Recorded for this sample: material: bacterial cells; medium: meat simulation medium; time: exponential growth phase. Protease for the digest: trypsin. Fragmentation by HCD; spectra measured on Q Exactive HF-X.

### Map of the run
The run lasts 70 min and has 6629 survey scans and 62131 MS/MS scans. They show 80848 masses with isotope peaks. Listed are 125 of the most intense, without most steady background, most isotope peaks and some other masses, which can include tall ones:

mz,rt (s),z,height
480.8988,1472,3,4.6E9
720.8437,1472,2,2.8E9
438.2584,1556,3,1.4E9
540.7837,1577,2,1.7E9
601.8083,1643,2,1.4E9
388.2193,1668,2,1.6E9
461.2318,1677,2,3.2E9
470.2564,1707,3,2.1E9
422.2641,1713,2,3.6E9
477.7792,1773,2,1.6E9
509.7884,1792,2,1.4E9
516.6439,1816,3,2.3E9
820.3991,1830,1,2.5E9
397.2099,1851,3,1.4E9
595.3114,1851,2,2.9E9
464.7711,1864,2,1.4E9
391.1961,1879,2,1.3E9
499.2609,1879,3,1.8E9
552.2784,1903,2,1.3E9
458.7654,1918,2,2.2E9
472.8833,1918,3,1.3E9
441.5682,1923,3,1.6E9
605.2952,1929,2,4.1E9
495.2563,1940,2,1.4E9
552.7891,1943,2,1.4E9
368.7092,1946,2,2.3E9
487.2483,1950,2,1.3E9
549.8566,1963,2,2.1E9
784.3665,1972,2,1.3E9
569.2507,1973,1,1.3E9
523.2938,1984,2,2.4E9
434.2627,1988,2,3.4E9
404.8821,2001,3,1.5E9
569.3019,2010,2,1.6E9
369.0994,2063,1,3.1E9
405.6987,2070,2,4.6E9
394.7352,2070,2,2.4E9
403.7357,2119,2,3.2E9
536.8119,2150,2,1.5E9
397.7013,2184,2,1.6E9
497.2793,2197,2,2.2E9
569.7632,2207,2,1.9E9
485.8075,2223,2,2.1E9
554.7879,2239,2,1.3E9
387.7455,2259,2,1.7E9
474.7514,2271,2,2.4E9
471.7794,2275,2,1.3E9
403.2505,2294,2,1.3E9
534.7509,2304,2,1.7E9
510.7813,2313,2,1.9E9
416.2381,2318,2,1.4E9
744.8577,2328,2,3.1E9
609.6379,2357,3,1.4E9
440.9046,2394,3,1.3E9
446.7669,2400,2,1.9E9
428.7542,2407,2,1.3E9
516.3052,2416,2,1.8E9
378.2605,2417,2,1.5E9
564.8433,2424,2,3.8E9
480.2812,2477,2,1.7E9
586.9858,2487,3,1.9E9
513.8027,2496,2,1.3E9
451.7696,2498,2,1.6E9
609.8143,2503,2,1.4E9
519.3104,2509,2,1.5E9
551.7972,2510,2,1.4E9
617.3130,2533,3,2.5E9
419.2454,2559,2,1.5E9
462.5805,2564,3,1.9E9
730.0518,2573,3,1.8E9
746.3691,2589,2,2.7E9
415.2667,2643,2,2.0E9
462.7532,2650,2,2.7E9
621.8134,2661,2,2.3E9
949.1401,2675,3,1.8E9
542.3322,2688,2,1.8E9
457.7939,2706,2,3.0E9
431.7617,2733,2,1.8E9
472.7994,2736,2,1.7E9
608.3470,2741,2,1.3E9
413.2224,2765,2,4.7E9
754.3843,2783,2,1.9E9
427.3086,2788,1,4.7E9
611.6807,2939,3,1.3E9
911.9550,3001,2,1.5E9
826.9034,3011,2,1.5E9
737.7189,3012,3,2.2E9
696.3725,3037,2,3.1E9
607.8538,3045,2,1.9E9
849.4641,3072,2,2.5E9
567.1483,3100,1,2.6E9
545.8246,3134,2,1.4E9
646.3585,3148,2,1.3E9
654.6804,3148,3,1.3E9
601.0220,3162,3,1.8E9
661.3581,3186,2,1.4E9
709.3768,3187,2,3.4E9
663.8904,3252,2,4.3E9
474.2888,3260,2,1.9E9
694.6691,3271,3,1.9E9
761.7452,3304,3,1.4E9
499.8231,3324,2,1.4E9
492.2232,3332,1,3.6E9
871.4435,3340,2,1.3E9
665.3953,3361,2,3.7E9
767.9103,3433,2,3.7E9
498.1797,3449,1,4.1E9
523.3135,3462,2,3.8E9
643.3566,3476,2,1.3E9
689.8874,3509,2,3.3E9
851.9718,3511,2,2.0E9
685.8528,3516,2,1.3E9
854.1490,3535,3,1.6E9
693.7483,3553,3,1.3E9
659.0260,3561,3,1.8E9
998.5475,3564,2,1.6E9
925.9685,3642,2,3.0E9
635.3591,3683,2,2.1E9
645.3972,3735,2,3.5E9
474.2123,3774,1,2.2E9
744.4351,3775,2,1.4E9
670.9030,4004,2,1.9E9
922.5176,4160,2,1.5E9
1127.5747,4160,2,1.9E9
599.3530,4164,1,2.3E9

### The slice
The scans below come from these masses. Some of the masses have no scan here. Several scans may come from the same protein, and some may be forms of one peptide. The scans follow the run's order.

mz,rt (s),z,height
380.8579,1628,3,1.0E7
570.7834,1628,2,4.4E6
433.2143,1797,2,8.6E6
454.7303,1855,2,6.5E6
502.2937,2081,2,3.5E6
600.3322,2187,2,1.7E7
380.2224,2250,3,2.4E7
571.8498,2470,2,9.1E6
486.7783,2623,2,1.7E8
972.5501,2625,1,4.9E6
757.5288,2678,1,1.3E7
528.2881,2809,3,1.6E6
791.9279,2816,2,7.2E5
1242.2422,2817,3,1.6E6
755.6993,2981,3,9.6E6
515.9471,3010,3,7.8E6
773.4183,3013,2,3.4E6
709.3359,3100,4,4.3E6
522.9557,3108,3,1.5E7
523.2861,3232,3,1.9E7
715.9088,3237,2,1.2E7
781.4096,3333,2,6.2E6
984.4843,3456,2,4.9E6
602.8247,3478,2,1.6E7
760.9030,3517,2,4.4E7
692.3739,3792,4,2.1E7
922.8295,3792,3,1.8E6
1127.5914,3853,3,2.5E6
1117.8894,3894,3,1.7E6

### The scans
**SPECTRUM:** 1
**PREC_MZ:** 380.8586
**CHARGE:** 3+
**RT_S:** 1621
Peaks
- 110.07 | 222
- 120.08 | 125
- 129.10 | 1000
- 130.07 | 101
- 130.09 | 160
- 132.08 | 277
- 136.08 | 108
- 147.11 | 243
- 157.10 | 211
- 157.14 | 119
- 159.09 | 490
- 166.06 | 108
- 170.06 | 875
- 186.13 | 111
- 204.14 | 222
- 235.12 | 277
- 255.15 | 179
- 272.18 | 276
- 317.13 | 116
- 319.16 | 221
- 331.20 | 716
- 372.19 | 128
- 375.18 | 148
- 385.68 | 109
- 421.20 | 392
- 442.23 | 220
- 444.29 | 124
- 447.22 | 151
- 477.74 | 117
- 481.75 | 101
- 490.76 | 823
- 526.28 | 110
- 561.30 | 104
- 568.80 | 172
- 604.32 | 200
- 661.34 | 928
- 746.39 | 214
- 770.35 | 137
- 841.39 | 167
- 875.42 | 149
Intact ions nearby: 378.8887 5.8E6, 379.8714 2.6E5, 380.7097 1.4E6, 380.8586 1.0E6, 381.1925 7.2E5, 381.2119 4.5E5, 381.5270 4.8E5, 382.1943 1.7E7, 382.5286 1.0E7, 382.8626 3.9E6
Candidate: WIADEHQNK (prob. 99%)
From: Ribosomal RNA small subunit methyltransferase E (RAK27_05045, A0AAW9JQZ2)
Annotated peaks: imm. H = 110.07, y1-H2O = 129.10, y1-NH3 = 130.09, y1 = 147.11, imm. W = 159.09, a2 = 272.18, y5-H2O++ = 319.16, y3-NH3 = 372.19, precursor-NH3+++ = 375.18, y6++ = 385.68, y7++ = 421.20, y8++ = 477.74, y4 = 526.28, y6 = 770.35, y7 = 841.39

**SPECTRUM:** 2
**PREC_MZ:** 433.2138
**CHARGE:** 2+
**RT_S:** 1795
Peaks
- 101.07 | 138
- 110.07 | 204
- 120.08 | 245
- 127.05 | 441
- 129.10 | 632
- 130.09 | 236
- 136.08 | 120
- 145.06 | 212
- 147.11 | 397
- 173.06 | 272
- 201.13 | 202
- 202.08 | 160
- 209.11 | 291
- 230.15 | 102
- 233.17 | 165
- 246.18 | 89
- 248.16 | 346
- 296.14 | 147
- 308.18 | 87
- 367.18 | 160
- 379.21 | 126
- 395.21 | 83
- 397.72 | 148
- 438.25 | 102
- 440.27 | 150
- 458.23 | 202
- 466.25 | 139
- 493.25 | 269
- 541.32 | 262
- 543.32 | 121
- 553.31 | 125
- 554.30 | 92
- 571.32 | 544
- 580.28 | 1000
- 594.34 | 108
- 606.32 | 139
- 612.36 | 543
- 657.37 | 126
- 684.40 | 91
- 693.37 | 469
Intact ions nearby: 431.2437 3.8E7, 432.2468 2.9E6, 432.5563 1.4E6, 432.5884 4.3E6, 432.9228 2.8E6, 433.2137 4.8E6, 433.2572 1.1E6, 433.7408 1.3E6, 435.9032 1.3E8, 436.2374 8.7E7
Candidate: GDLSNMTK (prob. 99%)
From: Cyclic di-AMP binding protein CbpA (cbpA, A0AAW9JZP9)
Annotated peaks: y1-H2O = 129.10, y1-NH3 = 130.09, a2 = 145.06, y1 = 147.11, b2 = 173.06, y2-H2O = 230.15, y2 = 248.16, y3 = 379.21, y4 = 493.25, y5 = 580.28, y6 = 693.37
Probable co-eluting peptide: KAEELIATGHVK [z=3] - y2 = 246.18, b4 = 458.23, y5 = 541.32, b5 = 571.32, y6 = 612.36, b6 = 684.40

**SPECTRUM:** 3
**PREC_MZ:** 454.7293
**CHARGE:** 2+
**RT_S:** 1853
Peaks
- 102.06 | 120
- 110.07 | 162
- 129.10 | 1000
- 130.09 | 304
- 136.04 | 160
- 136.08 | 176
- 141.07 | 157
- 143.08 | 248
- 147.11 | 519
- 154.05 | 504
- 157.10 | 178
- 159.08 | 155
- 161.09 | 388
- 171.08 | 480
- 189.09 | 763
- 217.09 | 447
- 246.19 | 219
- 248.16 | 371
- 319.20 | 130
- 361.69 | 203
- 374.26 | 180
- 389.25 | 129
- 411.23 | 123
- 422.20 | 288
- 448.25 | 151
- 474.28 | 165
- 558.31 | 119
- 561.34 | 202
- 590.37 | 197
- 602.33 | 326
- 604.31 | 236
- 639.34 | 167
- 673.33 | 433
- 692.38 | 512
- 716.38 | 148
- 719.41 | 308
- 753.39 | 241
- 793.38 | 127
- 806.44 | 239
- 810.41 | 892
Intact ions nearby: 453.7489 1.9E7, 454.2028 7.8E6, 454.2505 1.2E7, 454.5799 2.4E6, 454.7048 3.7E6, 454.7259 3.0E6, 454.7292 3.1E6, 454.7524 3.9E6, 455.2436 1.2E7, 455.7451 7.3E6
Candidate: SEMLEATK (prob. 99%)
From: Isoprenyl transferase (RAK27_05665, A0AAW9K326)
Annotated peaks: imm. E = 102.06, y1-H2O = 129.10, y1-NH3 = 130.09, y1 = 147.11, a2 = 189.09, b2 = 217.09, y2 = 248.16, y3 = 319.20, y4 = 448.25, y5 = 561.34, y6 = 692.38
Probable co-eluting peptide: VGNSYLEK [z=2] - b2 = 157.10, y3 = 389.25, y5 = 639.34, y6 = 753.39, y7 = 810.41

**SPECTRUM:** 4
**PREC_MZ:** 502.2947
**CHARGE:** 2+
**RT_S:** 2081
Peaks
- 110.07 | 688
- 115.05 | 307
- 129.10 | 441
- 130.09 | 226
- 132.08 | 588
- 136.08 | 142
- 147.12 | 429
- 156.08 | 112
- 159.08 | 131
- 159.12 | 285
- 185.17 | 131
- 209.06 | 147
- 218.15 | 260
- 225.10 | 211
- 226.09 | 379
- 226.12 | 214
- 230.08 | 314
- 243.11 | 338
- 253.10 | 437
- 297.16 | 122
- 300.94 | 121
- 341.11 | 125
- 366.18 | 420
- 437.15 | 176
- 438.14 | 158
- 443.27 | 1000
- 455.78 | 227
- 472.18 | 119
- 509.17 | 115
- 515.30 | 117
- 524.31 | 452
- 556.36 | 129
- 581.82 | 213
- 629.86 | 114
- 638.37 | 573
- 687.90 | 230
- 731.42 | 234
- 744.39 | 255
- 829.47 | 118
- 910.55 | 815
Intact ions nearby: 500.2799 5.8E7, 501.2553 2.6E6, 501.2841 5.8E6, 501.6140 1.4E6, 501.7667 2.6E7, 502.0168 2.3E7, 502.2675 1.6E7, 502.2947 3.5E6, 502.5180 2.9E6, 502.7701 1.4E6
Candidate: KEGC[Carbamidomethyl]RIIK (prob. 30%); else ISLTEDVVK (prob. 5%)
From: Uncharacterized protein (BTBSAS_30094, A0A2X0QJN4, Brochothrix thermosphacta), if the peptide is right
Annotated peaks for the first candidate: y1-NH3 = 130.09, y1 = 147.12, b3-H2O = 297.16, b6 = 744.39

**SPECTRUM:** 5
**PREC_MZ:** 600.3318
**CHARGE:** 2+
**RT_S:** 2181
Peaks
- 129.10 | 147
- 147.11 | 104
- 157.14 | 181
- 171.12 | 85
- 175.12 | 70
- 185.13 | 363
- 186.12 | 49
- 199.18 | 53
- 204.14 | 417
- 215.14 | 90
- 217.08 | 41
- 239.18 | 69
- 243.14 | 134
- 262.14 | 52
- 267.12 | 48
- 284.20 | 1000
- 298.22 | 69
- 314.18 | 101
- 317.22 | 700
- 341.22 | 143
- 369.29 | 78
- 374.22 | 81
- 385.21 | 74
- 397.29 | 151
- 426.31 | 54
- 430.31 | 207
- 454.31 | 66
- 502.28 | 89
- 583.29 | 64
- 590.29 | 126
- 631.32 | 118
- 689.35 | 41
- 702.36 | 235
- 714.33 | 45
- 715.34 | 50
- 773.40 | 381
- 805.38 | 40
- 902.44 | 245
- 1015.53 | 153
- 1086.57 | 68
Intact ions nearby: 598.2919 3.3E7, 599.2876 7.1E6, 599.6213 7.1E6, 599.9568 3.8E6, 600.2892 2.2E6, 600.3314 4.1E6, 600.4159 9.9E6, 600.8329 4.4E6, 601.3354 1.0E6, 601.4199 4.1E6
Candidate: IALEAAEQAQR (prob. 99%)
From: Ribosomal RNA small subunit methyltransferase E (RAK27_05045, A0AAW9JQZ2)
Annotated peaks: a2 = 157.14, y1 = 175.12, b2 = 185.13, b3 = 298.22, internal-ALE = 314.18, y3 = 374.22, internal-ALEA = 385.21, y4 = 502.28, y5 = 631.32, y6 = 702.36, y7 = 773.40, y8 = 902.44, y9 = 1015.53, y10 = 1086.57

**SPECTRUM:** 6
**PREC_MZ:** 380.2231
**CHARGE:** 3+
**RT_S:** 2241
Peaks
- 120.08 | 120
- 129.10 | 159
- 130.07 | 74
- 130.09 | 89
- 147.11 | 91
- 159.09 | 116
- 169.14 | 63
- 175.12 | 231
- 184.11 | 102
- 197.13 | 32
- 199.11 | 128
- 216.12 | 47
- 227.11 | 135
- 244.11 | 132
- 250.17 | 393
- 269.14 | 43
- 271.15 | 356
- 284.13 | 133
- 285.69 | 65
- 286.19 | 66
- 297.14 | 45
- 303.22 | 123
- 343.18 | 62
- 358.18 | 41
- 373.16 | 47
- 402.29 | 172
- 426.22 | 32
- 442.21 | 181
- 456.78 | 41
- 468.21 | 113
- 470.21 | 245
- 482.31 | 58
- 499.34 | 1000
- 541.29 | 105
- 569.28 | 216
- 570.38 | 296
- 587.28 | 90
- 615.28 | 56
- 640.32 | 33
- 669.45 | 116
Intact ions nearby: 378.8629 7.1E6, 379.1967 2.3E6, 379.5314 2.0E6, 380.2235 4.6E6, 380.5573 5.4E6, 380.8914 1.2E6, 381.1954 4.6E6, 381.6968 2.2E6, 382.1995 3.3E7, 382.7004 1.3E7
Candidate: none found

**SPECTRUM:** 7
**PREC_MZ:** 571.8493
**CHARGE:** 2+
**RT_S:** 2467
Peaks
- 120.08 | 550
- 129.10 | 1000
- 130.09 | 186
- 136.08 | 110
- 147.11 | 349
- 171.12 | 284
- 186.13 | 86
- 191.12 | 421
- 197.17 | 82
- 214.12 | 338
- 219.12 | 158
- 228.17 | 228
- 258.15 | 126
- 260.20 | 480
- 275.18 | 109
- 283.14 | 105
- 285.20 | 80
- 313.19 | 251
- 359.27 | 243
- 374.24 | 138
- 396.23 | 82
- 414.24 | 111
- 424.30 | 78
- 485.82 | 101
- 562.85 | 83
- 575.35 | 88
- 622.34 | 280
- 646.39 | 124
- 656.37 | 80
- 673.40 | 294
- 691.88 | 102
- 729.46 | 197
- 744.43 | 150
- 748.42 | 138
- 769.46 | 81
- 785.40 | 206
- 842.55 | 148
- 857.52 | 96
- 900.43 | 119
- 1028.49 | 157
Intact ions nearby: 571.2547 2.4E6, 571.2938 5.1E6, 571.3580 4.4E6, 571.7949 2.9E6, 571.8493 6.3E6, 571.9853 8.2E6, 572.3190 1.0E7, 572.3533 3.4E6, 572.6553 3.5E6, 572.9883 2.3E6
Candidate: GDKLELIVQK (prob. 99%)
From: Ribosomal RNA small subunit methyltransferase E (RAK27_05045, A0AAW9JQZ2)
Annotated peaks: y1-H2O = 129.10, y1-NH3 = 130.09, y1 = 147.11, y2-NH3 = 258.15, y2 = 275.18, b3-H2O = 283.14, y3 = 374.24, b4-H2O = 396.23, b4 = 414.24, y8++ = 485.82, precursor-H2O++ = 562.85, b6 = 656.37, y6 = 729.46, b7 = 769.46, y7 = 842.55
Probable co-eluting peptide: LGADYGINYR [z=2] - b2 = 171.12, y5 = 622.34, y6 = 785.40, y7 = 900.43, y9 = 1028.49

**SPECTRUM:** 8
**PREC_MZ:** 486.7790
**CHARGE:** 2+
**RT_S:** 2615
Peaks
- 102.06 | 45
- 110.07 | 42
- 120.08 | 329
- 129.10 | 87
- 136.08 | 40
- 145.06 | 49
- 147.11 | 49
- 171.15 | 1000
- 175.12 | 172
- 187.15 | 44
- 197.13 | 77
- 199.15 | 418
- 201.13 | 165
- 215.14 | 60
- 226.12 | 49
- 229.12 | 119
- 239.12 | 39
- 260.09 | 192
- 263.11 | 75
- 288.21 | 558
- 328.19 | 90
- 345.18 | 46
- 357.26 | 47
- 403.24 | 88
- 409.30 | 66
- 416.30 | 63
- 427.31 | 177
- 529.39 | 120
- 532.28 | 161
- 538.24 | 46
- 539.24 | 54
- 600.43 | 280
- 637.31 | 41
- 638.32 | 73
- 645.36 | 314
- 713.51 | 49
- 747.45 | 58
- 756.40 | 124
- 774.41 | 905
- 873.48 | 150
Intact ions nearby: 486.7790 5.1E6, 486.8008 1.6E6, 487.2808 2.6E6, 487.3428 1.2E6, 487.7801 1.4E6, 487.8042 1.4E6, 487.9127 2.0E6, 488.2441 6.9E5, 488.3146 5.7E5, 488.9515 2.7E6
Candidate: VVEIEDLR (prob. 99%)
From: Cyclic di-AMP binding protein CbpA (cbpA, A0AAW9JZP9)
Annotated peaks: imm. E = 102.06, a2 = 171.15, y1 = 175.12, b2 = 199.15, internal-VE-CO = 201.13, internal-VE = 229.12, y2 = 288.21, b3 = 328.19, y3 = 403.24, y4 = 532.28, y5 = 645.36, y6-H2O = 756.40, y6 = 774.41, y7 = 873.48

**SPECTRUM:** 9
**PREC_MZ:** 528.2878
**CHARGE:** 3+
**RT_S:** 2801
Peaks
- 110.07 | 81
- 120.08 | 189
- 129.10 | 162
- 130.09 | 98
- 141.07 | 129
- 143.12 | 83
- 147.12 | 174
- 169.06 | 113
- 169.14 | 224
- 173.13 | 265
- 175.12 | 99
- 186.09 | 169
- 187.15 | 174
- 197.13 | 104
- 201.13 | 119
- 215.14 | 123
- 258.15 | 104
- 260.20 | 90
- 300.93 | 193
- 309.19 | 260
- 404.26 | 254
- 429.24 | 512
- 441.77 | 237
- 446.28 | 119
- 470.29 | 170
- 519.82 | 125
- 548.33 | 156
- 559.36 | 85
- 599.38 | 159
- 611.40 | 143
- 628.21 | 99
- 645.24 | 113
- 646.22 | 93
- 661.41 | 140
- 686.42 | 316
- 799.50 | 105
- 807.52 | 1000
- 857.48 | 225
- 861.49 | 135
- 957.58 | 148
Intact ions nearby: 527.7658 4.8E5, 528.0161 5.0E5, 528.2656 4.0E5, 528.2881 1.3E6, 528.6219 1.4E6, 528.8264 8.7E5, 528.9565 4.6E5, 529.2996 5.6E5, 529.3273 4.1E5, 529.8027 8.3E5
Candidate: ANGGDM[Oxidation]TLPVTHLLK (prob. 90%)
From: Cyclic di-AMP binding protein CbpA (cbpA, A0AAW9JZP9)
Annotated peaks: imm. H = 110.07, y1-H2O = 129.10, y1-NH3 = 130.09, y1 = 147.12, b2-NH3 = 169.06, b2 = 186.09, y3++ = 187.15, y2 = 260.20, y7++ = 404.26, internal-PVTHL = 548.33, y5 = 611.40, b7-H2O = 645.24, b7-NH3 = 646.22, internal-PVTHLL = 661.41, y7 = 807.52
Probable co-eluting peptide: VGTLSPEILK [z=2] - b3 = 258.15, y5 = 599.38, y6 = 686.42, y9 = 957.58

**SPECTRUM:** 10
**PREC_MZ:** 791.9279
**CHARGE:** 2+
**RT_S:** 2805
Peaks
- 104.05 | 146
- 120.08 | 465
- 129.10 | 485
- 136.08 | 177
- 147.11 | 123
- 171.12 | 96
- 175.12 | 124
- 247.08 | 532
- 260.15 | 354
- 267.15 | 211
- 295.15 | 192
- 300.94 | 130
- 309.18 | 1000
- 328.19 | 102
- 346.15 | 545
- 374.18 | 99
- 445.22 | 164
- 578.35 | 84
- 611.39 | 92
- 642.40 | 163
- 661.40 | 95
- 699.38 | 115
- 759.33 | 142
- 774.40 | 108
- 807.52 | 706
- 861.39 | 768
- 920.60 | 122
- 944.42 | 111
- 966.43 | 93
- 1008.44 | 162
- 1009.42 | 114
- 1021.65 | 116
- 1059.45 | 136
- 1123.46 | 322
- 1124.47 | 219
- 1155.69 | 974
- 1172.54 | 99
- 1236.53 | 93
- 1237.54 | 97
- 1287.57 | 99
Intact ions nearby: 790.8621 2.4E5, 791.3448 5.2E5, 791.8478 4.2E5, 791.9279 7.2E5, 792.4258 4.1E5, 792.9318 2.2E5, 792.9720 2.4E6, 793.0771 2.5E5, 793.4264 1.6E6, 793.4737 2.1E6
Same neutral mass as scan 9, in a different charge state and at about the same time. Shared peaks include scan 9's y1, y5 and y7.
Candidate: ANGGDM[Oxidation]TLPVTHLLK (prob. 90%)
From: Cyclic di-AMP binding protein CbpA (cbpA, A0AAW9JZP9)
Annotated peaks: imm. M = 104.05, y1-H2O = 129.10, y1 = 147.11, y5 = 611.39, y13++ = 699.38, y7 = 807.52, y8 = 920.60, y9 = 1021.65

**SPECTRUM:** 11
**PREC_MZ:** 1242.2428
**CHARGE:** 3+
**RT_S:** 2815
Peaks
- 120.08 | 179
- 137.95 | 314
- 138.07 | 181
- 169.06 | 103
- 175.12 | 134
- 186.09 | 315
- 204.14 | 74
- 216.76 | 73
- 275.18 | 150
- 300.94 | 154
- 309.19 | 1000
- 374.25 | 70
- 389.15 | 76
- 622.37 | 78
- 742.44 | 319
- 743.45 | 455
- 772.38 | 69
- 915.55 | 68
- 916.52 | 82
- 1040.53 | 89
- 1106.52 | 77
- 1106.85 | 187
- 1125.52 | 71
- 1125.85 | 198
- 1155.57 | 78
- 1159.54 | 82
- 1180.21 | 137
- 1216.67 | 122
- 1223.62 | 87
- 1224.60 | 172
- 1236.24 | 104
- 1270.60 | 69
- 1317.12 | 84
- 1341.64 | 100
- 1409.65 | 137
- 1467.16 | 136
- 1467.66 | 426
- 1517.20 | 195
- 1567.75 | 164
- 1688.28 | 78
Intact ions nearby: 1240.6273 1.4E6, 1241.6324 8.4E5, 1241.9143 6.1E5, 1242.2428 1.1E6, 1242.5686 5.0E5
Candidate: unassigned

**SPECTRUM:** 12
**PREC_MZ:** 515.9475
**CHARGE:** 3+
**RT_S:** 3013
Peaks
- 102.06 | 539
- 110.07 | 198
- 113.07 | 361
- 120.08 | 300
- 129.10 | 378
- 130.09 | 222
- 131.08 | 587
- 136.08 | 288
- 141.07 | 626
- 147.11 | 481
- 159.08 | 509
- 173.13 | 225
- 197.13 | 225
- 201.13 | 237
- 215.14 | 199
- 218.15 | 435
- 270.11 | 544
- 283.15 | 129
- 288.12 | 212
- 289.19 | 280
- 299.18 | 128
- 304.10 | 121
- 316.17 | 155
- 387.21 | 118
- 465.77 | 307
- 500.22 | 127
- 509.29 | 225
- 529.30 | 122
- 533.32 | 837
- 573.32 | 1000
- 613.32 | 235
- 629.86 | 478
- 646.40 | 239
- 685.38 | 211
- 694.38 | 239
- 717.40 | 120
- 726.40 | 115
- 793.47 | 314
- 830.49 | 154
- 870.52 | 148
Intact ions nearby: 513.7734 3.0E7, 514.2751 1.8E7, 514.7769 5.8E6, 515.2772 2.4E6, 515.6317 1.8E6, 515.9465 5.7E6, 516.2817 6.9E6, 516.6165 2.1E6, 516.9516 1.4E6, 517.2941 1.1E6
Candidate: GTELGASHFIPFAAK (prob. 99%)
From: Ribosomal RNA small subunit methyltransferase E (RAK27_05045, A0AAW9JQZ2)
Annotated peaks: imm. E = 102.06, imm. H = 110.07, imm. F = 120.08, y1-H2O = 129.10, y1-NH3 = 130.09, a2 = 131.08, b2-H2O = 141.07, y1 = 147.11, b2 = 159.08, y2-NH3 = 201.13, y2 = 218.15, b3-H2O = 270.11, b3 = 288.12, y3 = 289.19, internal-PFA = 316.17, internal-PFAA = 387.21, y8++ = 465.77, y9++ = 509.29, y5 = 533.32, y11++ = 573.32, y12++ = 629.86, y6 = 646.40, y13-H2O++ = 685.38, y13++ = 694.38, y7 = 793.47

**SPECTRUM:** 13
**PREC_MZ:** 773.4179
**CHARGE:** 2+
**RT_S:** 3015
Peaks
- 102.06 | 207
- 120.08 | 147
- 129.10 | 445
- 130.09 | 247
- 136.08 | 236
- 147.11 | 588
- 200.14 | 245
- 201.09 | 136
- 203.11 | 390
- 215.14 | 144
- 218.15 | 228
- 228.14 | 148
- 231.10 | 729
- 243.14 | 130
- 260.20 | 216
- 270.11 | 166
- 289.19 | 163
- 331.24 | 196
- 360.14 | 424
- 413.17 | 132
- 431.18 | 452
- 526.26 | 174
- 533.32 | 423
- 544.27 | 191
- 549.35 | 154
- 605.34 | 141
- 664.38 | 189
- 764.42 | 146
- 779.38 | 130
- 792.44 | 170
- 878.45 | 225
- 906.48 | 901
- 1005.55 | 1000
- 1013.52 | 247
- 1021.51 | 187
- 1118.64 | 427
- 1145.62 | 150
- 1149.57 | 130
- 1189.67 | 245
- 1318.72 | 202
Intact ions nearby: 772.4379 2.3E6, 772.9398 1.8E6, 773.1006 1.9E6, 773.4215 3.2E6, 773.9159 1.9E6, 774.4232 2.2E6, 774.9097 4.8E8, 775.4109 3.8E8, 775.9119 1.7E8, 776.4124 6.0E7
Same neutral mass as scan 12, at another charge and at about the same time. Shared peaks include scan 12's y1, y2, y3 and y5.
Candidate: GTELGASHFIPFAAK (prob. 90%)
From: Ribosomal RNA small subunit methyltransferase E (RAK27_05045, A0AAW9JQZ2)
Annotated peaks: imm. E = 102.06, imm. F = 120.08, y1-H2O = 129.10, y1-NH3 = 130.09, y1 = 147.11, y2-H2O = 200.14, y2 = 218.15, b3-H2O = 270.11, y3 = 289.19, y5 = 533.32, b10 = 1013.52, y11 = 1145.62

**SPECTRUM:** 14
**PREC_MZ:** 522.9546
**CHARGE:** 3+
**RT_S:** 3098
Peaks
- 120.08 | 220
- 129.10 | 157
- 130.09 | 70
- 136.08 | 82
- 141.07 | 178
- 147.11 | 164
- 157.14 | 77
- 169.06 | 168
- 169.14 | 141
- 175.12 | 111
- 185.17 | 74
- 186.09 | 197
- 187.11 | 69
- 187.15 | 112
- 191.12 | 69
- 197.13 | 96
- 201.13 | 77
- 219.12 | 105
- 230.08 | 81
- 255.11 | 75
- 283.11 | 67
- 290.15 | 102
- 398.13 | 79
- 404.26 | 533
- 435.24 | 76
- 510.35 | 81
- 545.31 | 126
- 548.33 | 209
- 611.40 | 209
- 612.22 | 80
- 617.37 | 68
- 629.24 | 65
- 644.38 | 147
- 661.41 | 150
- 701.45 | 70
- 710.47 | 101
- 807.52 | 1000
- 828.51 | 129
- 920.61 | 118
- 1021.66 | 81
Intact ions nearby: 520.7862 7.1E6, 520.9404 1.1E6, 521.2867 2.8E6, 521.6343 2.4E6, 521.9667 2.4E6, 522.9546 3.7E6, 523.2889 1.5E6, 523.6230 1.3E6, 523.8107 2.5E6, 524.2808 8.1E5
Against scan 10, this peptide measures about 16.00 Da lighter. Recurring here: that scan's y1, y5, y7, y8 and y9.
Candidate: ANGGDMTLPVTHLLK (prob. 99%)
From: Cyclic di-AMP binding protein CbpA (cbpA, A0AAW9JZP9)
Annotated peaks: y1-H2O = 129.10, y1-NH3 = 130.09, y1 = 147.11, b2-NH3 = 169.06, internal-PV-CO = 169.14, b2 = 186.09, y3++ = 187.15, internal-PV = 197.13, internal-VT = 201.13, internal-GGD = 230.08, b4-NH3 = 283.11, b5-NH3 = 398.13, y7++ = 404.26, y4 = 510.35, internal-PVTHL = 548.33, y5 = 611.40, b7-H2O = 629.24, internal-PVTHLL = 661.41, y6 = 710.47, y7 = 807.52, y8 = 920.61, y9 = 1021.66
Probable co-eluting peptide: FAALVVVGDR [z=2] - y1 = 175.12, b2 = 219.12, b3 = 290.15, y5 = 545.31, y6 = 644.38, y8 = 828.51

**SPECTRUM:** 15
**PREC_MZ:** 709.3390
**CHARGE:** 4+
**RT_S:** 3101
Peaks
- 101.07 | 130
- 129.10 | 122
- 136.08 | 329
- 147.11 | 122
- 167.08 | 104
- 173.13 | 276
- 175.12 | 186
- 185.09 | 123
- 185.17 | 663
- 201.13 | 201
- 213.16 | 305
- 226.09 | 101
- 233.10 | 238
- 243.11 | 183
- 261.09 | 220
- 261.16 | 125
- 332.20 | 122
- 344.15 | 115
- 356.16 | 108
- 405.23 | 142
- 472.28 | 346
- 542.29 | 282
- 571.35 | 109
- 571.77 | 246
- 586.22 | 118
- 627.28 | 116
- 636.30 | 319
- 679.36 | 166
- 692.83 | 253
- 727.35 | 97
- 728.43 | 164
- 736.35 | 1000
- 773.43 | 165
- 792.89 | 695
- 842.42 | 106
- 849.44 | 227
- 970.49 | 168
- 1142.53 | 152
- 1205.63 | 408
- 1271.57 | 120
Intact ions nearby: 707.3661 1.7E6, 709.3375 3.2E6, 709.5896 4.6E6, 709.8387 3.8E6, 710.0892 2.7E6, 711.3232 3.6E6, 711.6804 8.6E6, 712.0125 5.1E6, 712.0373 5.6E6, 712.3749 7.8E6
Candidate: EMIDDYQNQLISIEGDQYHHMVR (prob. 99%)
From: Ribosomal RNA small subunit methyltransferase E (RAK27_05045, A0AAW9JQZ2)
Annotated peaks: imm. Q = 101.07, imm. Y = 136.08, internal-IS-CO = 173.13, y1 = 175.12, internal-IS = 201.13, a2 = 233.10, internal-QN = 243.11, b2 = 261.09, internal-IDD = 344.15, y3 = 405.23, y4 = 542.29, y9++ = 571.77, b5-H2O = 586.22, y10-H2O++ = 627.28, y10++ = 636.30, y5 = 679.36, y11++ = 692.83, y12-H2O++ = 727.35, y12++ = 736.35, y13++ = 792.89, y6 = 842.42, y14++ = 849.44, y16++ = 970.49, y9 = 1142.53, y10 = 1271.57

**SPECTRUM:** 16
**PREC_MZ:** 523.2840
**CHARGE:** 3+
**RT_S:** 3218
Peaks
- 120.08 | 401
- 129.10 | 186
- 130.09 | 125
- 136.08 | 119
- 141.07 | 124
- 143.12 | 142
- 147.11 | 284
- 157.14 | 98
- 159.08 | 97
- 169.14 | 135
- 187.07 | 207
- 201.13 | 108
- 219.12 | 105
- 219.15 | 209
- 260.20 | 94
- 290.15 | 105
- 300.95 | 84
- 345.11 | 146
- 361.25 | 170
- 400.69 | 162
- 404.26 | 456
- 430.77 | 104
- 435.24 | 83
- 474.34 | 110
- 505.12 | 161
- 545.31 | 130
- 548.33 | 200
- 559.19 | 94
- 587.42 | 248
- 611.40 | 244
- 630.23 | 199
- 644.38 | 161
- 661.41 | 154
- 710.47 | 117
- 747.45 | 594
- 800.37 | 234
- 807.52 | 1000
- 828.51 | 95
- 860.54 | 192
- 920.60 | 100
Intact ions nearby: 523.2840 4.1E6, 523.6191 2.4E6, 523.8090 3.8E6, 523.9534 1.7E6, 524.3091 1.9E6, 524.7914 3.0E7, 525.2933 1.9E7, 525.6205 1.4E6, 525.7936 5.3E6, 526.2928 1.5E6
Against scan 14, the neutral mass is about 0.99 Da heavier. Recurring here: scan 14's y1, y5, y6, y7, y7++ and y8. Moved by the same mass: that scan's b2 to 187.07.
Candidate: AN[Deamidated]GGDMTLPVTHLLK (prob. 95%)
From: Cyclic di-AMP binding protein CbpA (cbpA, A0AAW9JZP9)
Annotated peaks: y1-H2O = 129.10, y1-NH3 = 130.09, y1 = 147.11, a2 = 159.08, b2 = 187.07, y2 = 260.20, internal-N[Deamidated]GGD = 345.11, y7++ = 404.26, internal-PVTH = 435.24, internal-PVTHL = 548.33, y5 = 611.40, b7-H2O = 630.23, internal-PVTHLL = 661.41, y6 = 710.47, y7 = 807.52, y8 = 920.60

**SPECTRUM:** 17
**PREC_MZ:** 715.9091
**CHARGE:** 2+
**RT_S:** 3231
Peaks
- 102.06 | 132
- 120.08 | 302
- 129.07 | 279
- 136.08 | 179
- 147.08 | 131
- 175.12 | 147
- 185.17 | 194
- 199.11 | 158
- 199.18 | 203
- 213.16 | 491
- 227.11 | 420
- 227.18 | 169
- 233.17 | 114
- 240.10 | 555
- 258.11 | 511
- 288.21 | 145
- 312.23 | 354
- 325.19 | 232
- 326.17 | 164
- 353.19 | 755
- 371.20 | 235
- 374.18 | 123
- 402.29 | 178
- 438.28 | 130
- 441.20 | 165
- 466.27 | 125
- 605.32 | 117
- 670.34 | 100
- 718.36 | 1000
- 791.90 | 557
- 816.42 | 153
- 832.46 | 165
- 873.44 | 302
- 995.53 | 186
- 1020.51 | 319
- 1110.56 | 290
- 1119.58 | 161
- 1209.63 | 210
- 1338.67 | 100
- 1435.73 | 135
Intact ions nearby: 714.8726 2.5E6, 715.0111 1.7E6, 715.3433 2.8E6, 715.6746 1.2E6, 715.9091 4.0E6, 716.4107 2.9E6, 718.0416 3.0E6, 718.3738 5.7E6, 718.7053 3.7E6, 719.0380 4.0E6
Candidate: VLVVFGPEGGLSEK (prob. 90%)
From: Ribosomal RNA small subunit methyltransferase E (RAK27_05045, A0AAW9JQZ2)
Annotated peaks: imm. E = 102.06, imm. F = 120.08, a2 = 185.17, b2 = 213.16, b3 = 312.23, y8 = 816.42, y9 = 873.44, y10 = 1020.51, y11 = 1119.58

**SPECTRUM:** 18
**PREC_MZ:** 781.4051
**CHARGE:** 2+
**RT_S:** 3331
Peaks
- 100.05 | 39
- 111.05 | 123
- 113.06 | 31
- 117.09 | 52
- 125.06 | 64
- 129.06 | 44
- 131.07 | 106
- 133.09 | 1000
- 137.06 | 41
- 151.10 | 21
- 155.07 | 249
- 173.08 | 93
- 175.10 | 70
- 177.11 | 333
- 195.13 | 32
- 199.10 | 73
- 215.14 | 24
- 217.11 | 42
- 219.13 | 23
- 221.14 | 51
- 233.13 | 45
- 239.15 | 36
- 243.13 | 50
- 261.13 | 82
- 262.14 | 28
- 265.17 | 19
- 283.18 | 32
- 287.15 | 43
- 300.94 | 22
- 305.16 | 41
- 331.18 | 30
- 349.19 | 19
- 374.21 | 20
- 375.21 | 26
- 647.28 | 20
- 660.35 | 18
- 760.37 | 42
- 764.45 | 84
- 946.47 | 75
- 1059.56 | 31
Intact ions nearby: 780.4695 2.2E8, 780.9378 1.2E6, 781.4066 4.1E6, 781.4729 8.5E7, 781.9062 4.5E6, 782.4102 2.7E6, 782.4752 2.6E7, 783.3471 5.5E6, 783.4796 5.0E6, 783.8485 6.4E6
Candidate: ELPYISVLDENNR (prob. 90%)
From: Cyclic di-AMP binding protein CbpA (cbpA, A0AAW9JZP9)
Annotated peaks: a2 = 215.14, y5 = 647.28, y6 = 760.37, y8 = 946.47, y9 = 1059.56

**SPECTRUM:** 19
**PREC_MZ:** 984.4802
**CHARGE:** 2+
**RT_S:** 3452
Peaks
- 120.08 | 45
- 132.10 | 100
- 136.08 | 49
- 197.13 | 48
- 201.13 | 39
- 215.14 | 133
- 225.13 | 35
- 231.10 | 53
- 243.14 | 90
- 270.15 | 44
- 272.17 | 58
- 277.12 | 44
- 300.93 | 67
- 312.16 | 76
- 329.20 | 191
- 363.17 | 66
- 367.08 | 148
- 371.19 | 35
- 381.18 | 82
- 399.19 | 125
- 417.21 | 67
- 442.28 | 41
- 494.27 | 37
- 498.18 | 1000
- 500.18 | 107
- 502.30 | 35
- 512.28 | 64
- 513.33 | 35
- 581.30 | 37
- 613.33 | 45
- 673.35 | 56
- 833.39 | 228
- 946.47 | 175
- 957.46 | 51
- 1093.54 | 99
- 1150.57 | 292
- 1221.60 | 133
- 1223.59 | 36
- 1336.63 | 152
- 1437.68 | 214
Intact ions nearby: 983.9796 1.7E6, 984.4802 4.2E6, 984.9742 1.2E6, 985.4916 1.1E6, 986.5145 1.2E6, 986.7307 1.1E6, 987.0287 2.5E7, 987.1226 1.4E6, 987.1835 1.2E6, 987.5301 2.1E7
Candidate: EISSLTDAGFIC[Carbamidomethyl]C[Carbamidomethyl]ALGPR picked at isotope +1 (prob. 90%)
From: Ribosomal RNA small subunit methyltransferase E (RAK27_05045, A0AAW9JQZ2)
Annotated peaks: imm. F = 120.08, internal-IS = 201.13, a2 = 215.14, b2-H2O = 225.13, b2 = 243.14, y2 = 272.17, b3-H2O = 312.16, y3 = 329.20, b4-H2O = 399.19, b4 = 417.21, y4 = 442.28, b5-H2O = 512.28, b6-H2O = 613.33, y6 = 673.35, y7 = 833.39, y8 = 946.47, y9 = 1093.54, y10 = 1150.57, y11 = 1221.60, y12 = 1336.63, y13 = 1437.68

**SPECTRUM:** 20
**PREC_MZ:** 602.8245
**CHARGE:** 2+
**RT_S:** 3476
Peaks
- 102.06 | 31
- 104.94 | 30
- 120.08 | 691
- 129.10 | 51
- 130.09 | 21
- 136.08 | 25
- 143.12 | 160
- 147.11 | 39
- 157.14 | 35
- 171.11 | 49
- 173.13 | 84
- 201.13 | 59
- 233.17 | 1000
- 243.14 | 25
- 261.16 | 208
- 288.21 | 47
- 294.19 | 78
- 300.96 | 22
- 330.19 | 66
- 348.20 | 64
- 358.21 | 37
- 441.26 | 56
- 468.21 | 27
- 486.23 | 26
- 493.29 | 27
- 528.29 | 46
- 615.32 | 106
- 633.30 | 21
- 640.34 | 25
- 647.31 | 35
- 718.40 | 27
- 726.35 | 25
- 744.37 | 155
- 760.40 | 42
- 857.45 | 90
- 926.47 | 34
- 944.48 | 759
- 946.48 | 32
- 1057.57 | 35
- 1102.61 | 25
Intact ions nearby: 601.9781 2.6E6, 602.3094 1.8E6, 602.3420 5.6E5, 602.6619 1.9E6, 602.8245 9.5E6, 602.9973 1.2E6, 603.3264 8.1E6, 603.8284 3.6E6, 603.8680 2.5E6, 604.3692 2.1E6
Candidate: FISIESSFFK (prob. 99%)
From: Cyclic di-AMP binding protein CbpA (cbpA, A0AAW9JZP9)
Annotated peaks: imm. E = 102.06, imm. F = 120.08, y1-H2O = 129.10, y1-NH3 = 130.09, y1 = 147.11, internal-IS-CO = 173.13, internal-IS = 201.13, a2 = 233.17, internal-IE = 243.14, b2 = 261.16, y2 = 294.19, b3-H2O = 330.19, b3 = 348.20, y3 = 441.26, y4 = 528.29, y5 = 615.32, y6-H2O = 726.35, y6 = 744.37, y7 = 857.45, y8-H2O = 926.47, y8 = 944.48, y9 = 1057.57

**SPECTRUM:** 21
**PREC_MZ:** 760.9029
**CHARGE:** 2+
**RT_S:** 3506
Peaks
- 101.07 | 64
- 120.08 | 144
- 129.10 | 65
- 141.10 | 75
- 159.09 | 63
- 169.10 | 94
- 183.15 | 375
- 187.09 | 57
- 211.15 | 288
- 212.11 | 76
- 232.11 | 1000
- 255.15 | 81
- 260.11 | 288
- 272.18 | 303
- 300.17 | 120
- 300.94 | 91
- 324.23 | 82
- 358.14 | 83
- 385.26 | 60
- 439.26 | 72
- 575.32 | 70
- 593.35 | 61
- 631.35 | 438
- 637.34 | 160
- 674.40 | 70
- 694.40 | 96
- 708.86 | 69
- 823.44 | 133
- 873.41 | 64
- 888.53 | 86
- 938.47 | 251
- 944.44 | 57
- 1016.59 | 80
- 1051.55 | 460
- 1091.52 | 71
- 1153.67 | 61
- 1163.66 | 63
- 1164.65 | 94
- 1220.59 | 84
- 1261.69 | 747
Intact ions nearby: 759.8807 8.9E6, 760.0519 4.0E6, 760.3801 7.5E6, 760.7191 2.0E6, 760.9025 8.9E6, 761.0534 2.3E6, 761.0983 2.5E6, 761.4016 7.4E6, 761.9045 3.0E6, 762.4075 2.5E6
Candidate: C[Carbamidomethyl]VPILDETGTIFR (prob. 99%)
From: Cyclic di-AMP binding protein CbpA (cbpA, A0AAW9JZP9)
Annotated peaks: imm. F = 120.08, internal-PI-CO = 183.15, internal-PI = 211.15, a2 = 232.11, b2 = 260.11, internal-PIL = 324.23, internal-PILD = 439.26, y5 = 593.35, y11++ = 631.35, y6 = 694.40, y7 = 823.44, y8 = 938.47, y9 = 1051.55, y11 = 1261.69
Probable co-eluting peptide: NDQFQTLVAEVTR [z=2] - b3 = 358.14, y5 = 575.32, y6 = 674.40, y8 = 888.53, y9 = 1016.59, y10 = 1163.66

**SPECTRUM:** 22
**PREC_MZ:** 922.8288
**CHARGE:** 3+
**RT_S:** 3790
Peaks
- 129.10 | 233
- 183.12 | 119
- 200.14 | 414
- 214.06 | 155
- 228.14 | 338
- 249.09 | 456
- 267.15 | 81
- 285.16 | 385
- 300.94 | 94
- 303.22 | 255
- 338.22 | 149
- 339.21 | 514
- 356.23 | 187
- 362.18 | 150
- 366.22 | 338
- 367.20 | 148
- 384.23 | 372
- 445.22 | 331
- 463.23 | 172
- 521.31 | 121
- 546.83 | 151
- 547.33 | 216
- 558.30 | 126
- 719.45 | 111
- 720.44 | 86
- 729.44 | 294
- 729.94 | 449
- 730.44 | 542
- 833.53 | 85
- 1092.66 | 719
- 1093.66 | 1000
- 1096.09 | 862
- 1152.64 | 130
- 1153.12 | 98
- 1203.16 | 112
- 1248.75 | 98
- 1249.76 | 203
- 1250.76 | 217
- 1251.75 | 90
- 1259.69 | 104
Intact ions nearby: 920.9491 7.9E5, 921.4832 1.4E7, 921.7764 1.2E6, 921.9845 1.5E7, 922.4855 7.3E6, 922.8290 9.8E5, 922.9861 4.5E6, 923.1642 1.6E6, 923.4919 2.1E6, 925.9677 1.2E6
Candidate: TM[Oxidation]ITLPAGIDQETLDQIIEHLDKR (prob. 60%)
From: Cyclic di-AMP binding protein CbpA (cbpA, A0AAW9JZP9), if the peptide is right
Annotated peaks: b2 = 249.09, y2 = 303.22, internal-LPAG = 339.21, b3 = 362.18, b4-H2O = 445.22, b4 = 463.23, b5-H2O = 558.30, y19++ = 1096.09, y20++ = 1152.64, y21++ = 1203.16, y22++ = 1259.69

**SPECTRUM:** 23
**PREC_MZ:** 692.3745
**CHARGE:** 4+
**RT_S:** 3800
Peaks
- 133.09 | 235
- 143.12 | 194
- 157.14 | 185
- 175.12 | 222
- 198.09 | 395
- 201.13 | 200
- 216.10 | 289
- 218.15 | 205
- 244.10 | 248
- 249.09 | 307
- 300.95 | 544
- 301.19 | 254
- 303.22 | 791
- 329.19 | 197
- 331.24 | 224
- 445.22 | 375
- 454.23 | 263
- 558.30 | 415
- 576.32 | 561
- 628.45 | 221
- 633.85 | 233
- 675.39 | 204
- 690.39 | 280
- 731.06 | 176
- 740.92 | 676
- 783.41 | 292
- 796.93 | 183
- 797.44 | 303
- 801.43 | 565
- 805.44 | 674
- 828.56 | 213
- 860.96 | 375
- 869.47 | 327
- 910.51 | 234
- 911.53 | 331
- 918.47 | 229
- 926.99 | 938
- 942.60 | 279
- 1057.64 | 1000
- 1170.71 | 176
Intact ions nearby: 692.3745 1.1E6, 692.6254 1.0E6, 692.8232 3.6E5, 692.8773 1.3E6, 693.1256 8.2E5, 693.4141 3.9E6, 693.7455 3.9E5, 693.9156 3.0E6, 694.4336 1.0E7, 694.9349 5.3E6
Candidate: TM[Oxidation]ITLPAGIDQETLDQIIEHLDKR (prob. 99%)
From: Cyclic di-AMP binding protein CbpA (cbpA, A0AAW9JZP9)
Annotated peaks: y1 = 175.12, internal-DQ-CO = 216.10, internal-DQ = 244.10, b2 = 249.09, y2 = 303.22, b4-H2O = 445.22, internal-PAGID = 454.23, b5-H2O = 558.30, b5 = 576.32, y10++ = 633.85, y11++ = 690.39, y19+++ = 731.06, y12++ = 740.92, b8-H2O = 783.41, y13-NH3++ = 796.93, y6 = 797.44, b8 = 801.43, y13++ = 805.44, y14-NH3++ = 860.96, y14++ = 869.47, y15-NH3++ = 918.47, y15++ = 926.99

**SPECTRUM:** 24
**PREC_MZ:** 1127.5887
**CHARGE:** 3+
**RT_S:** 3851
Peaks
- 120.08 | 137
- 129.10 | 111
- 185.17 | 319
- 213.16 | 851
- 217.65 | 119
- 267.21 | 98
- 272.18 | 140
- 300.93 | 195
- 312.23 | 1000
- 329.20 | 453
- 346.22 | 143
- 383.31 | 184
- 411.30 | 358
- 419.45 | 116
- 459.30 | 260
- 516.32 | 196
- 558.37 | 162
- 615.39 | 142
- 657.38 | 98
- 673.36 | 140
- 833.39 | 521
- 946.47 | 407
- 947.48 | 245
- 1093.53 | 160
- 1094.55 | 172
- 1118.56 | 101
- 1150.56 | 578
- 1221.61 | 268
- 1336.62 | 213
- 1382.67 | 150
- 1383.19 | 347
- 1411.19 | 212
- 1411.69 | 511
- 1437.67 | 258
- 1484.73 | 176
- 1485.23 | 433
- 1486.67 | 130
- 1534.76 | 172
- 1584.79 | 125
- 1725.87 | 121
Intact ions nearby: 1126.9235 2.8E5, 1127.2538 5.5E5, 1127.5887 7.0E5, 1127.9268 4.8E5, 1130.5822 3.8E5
Candidate: VLVVFGPEGGLSEKEISSLTDAGFIC[Carbamidomethyl]C[Carbamidomethyl]ALGPR picked at isotope +2 (prob. 90%)
From: Ribosomal RNA small subunit methyltransferase E (RAK27_05045, A0AAW9JQZ2)
Annotated peaks: imm. F = 120.08, a2 = 185.17, b2 = 213.16, y2 = 272.18, b3 = 312.23, y3 = 329.20, internal-VVF = 346.22, a4 = 383.31, b4 = 411.30, internal-LVVF = 459.30, b5 = 558.37, b6 = 615.39, y6 = 673.36, y7 = 833.39, y8 = 946.47, y9 = 1093.53, y10 = 1150.56, y11 = 1221.61, y12 = 1336.62, y26++ = 1382.67, y27++ = 1411.19, y27++ isotope = 1411.69, y13 = 1437.67, y28++ = 1484.73, y28++ isotope = 1485.23

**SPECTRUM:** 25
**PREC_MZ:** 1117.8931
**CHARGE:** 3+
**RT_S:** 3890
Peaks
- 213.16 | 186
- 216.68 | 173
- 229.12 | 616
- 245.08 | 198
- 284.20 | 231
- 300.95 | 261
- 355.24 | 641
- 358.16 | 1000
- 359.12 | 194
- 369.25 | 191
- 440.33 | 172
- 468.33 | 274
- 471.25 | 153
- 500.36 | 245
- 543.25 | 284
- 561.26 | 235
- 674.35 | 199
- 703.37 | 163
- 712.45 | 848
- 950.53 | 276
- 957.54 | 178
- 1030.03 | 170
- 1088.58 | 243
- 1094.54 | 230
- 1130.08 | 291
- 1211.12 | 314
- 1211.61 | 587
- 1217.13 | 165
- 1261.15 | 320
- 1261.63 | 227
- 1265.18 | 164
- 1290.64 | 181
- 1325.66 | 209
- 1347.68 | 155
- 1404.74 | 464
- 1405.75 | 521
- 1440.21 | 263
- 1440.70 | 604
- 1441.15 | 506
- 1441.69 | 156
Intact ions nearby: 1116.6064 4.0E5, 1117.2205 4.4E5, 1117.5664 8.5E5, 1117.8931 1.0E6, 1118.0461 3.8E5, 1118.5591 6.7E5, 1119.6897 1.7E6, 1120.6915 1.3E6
Candidate: LDEITEEVYAEALMTHTLGDYQ[Deamidated]DPDLLVR picked at isotope +1 (prob. 85%)
From: Isoprenyl transferase (RAK27_05665, A0AAW9K326)
Annotated peaks: b2 = 229.12, b3 = 358.16, b4 = 471.25, y4 = 500.36, y6 = 712.45, y18++ = 1030.03, y19++ = 1094.54, y20++ = 1130.08, y23++ = 1325.66, y25++ = 1440.70

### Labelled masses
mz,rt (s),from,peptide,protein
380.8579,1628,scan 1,WIADEHQNK,Ribosomal RNA small subunit methyltransferase E (A0AAW9JQZ2)
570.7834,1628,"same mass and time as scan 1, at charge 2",WIADEHQNK,Ribosomal RNA small subunit methyltransferase E (A0AAW9JQZ2)
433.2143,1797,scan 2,GDLSNMTK,cbpA
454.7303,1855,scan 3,SEMLEATK,Isoprenyl transferase (A0AAW9K326)
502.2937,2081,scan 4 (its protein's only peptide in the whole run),KEGC[Carbamidomethyl]RIIK (only a guess),"Uncharacterized protein (A0A2X0QJN4), if the peptide is right (rests on one peptide)"
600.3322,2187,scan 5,IALEAAEQAQR,Ribosomal RNA small subunit methyltransferase E (A0AAW9JQZ2)
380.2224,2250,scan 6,unknown,-
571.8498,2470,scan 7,GDKLELIVQK,Ribosomal RNA small subunit methyltransferase E (A0AAW9JQZ2)
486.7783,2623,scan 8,VVEIEDLR,cbpA
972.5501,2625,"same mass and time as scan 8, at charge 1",VVEIEDLR,cbpA
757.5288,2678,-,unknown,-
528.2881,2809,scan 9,ANGGDM[Oxidation]TLPVTHLLK,cbpA
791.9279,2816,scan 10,ANGGDM[Oxidation]TLPVTHLLK,cbpA
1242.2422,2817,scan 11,unknown,-
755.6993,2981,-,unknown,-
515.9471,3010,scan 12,GTELGASHFIPFAAK,Ribosomal RNA small subunit methyltransferase E (A0AAW9JQZ2)
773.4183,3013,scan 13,GTELGASHFIPFAAK,Ribosomal RNA small subunit methyltransferase E (A0AAW9JQZ2)
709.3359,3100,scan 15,EMIDDYQNQLISIEGDQYHHMVR,Ribosomal RNA small subunit methyltransferase E (A0AAW9JQZ2)
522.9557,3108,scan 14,ANGGDMTLPVTHLLK,cbpA
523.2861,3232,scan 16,AN[Deamidated]GGDMTLPVTHLLK,cbpA
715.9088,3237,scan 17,VLVVFGPEGGLSEK,Ribosomal RNA small subunit methyltransferase E (A0AAW9JQZ2)
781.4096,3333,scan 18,ELPYISVLDENNR,cbpA
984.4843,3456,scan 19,EISSLTDAGFIC[Carbamidomethyl]C[Carbamidomethyl]ALGPR picked at isotope +1,Ribosomal RNA small subunit methyltransferase E (A0AAW9JQZ2)
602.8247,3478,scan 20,FISIESSFFK,cbpA
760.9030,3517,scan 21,C[Carbamidomethyl]VPILDETGTIFR,cbpA
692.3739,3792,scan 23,TM[Oxidation]ITLPAGIDQETLDQIIEHLDKR,cbpA
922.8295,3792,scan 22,TM[Oxidation]ITLPAGIDQETLDQIIEHLDKR (uncertain),"cbpA, if the peptide is right"
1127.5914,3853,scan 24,VLVVFGPEGGLSEKEISSLTDAGFIC[Carbamidomethyl]C[Carbamidomethyl]ALGPR picked at isotope +2,Ribosomal RNA small subunit methyltransferase E (A0AAW9JQZ2)
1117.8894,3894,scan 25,LDEITEEVYAEALMTHTLGDYQ[Deamidated]DPDLLVR picked at isotope +1,Isoprenyl transferase (A0AAW9K326)

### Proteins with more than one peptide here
- Scans 1, 5, 7, 12, 13, 15, 17, 19 and 24: 8 peptides of Ribosomal RNA small subunit methyltransferase E (RAK27_05045, A0AAW9JQZ2). These scans cover residues 8-30, 66-74, 89-113, 134-144 and 198-229 of its 254 residues.
- Scans 2, 8, 9, 10, 14, 16, 18, 20, 21 and 23: 7 peptides of Cyclic di-AMP binding protein CbpA (cbpA, A0AAW9JZP9). These scans cover residues 36-48, 61-75, 80-89, 96-108, 144-151, 176-199 and 203-210 of its 214 residues. Scan 22 may belong here too.
- Scans 3 and 25: 2 peptides of Isoprenyl transferase (RAK27_05665, A0AAW9K326). These scans cover residues 158-165 and 178-206 of its 258 residues.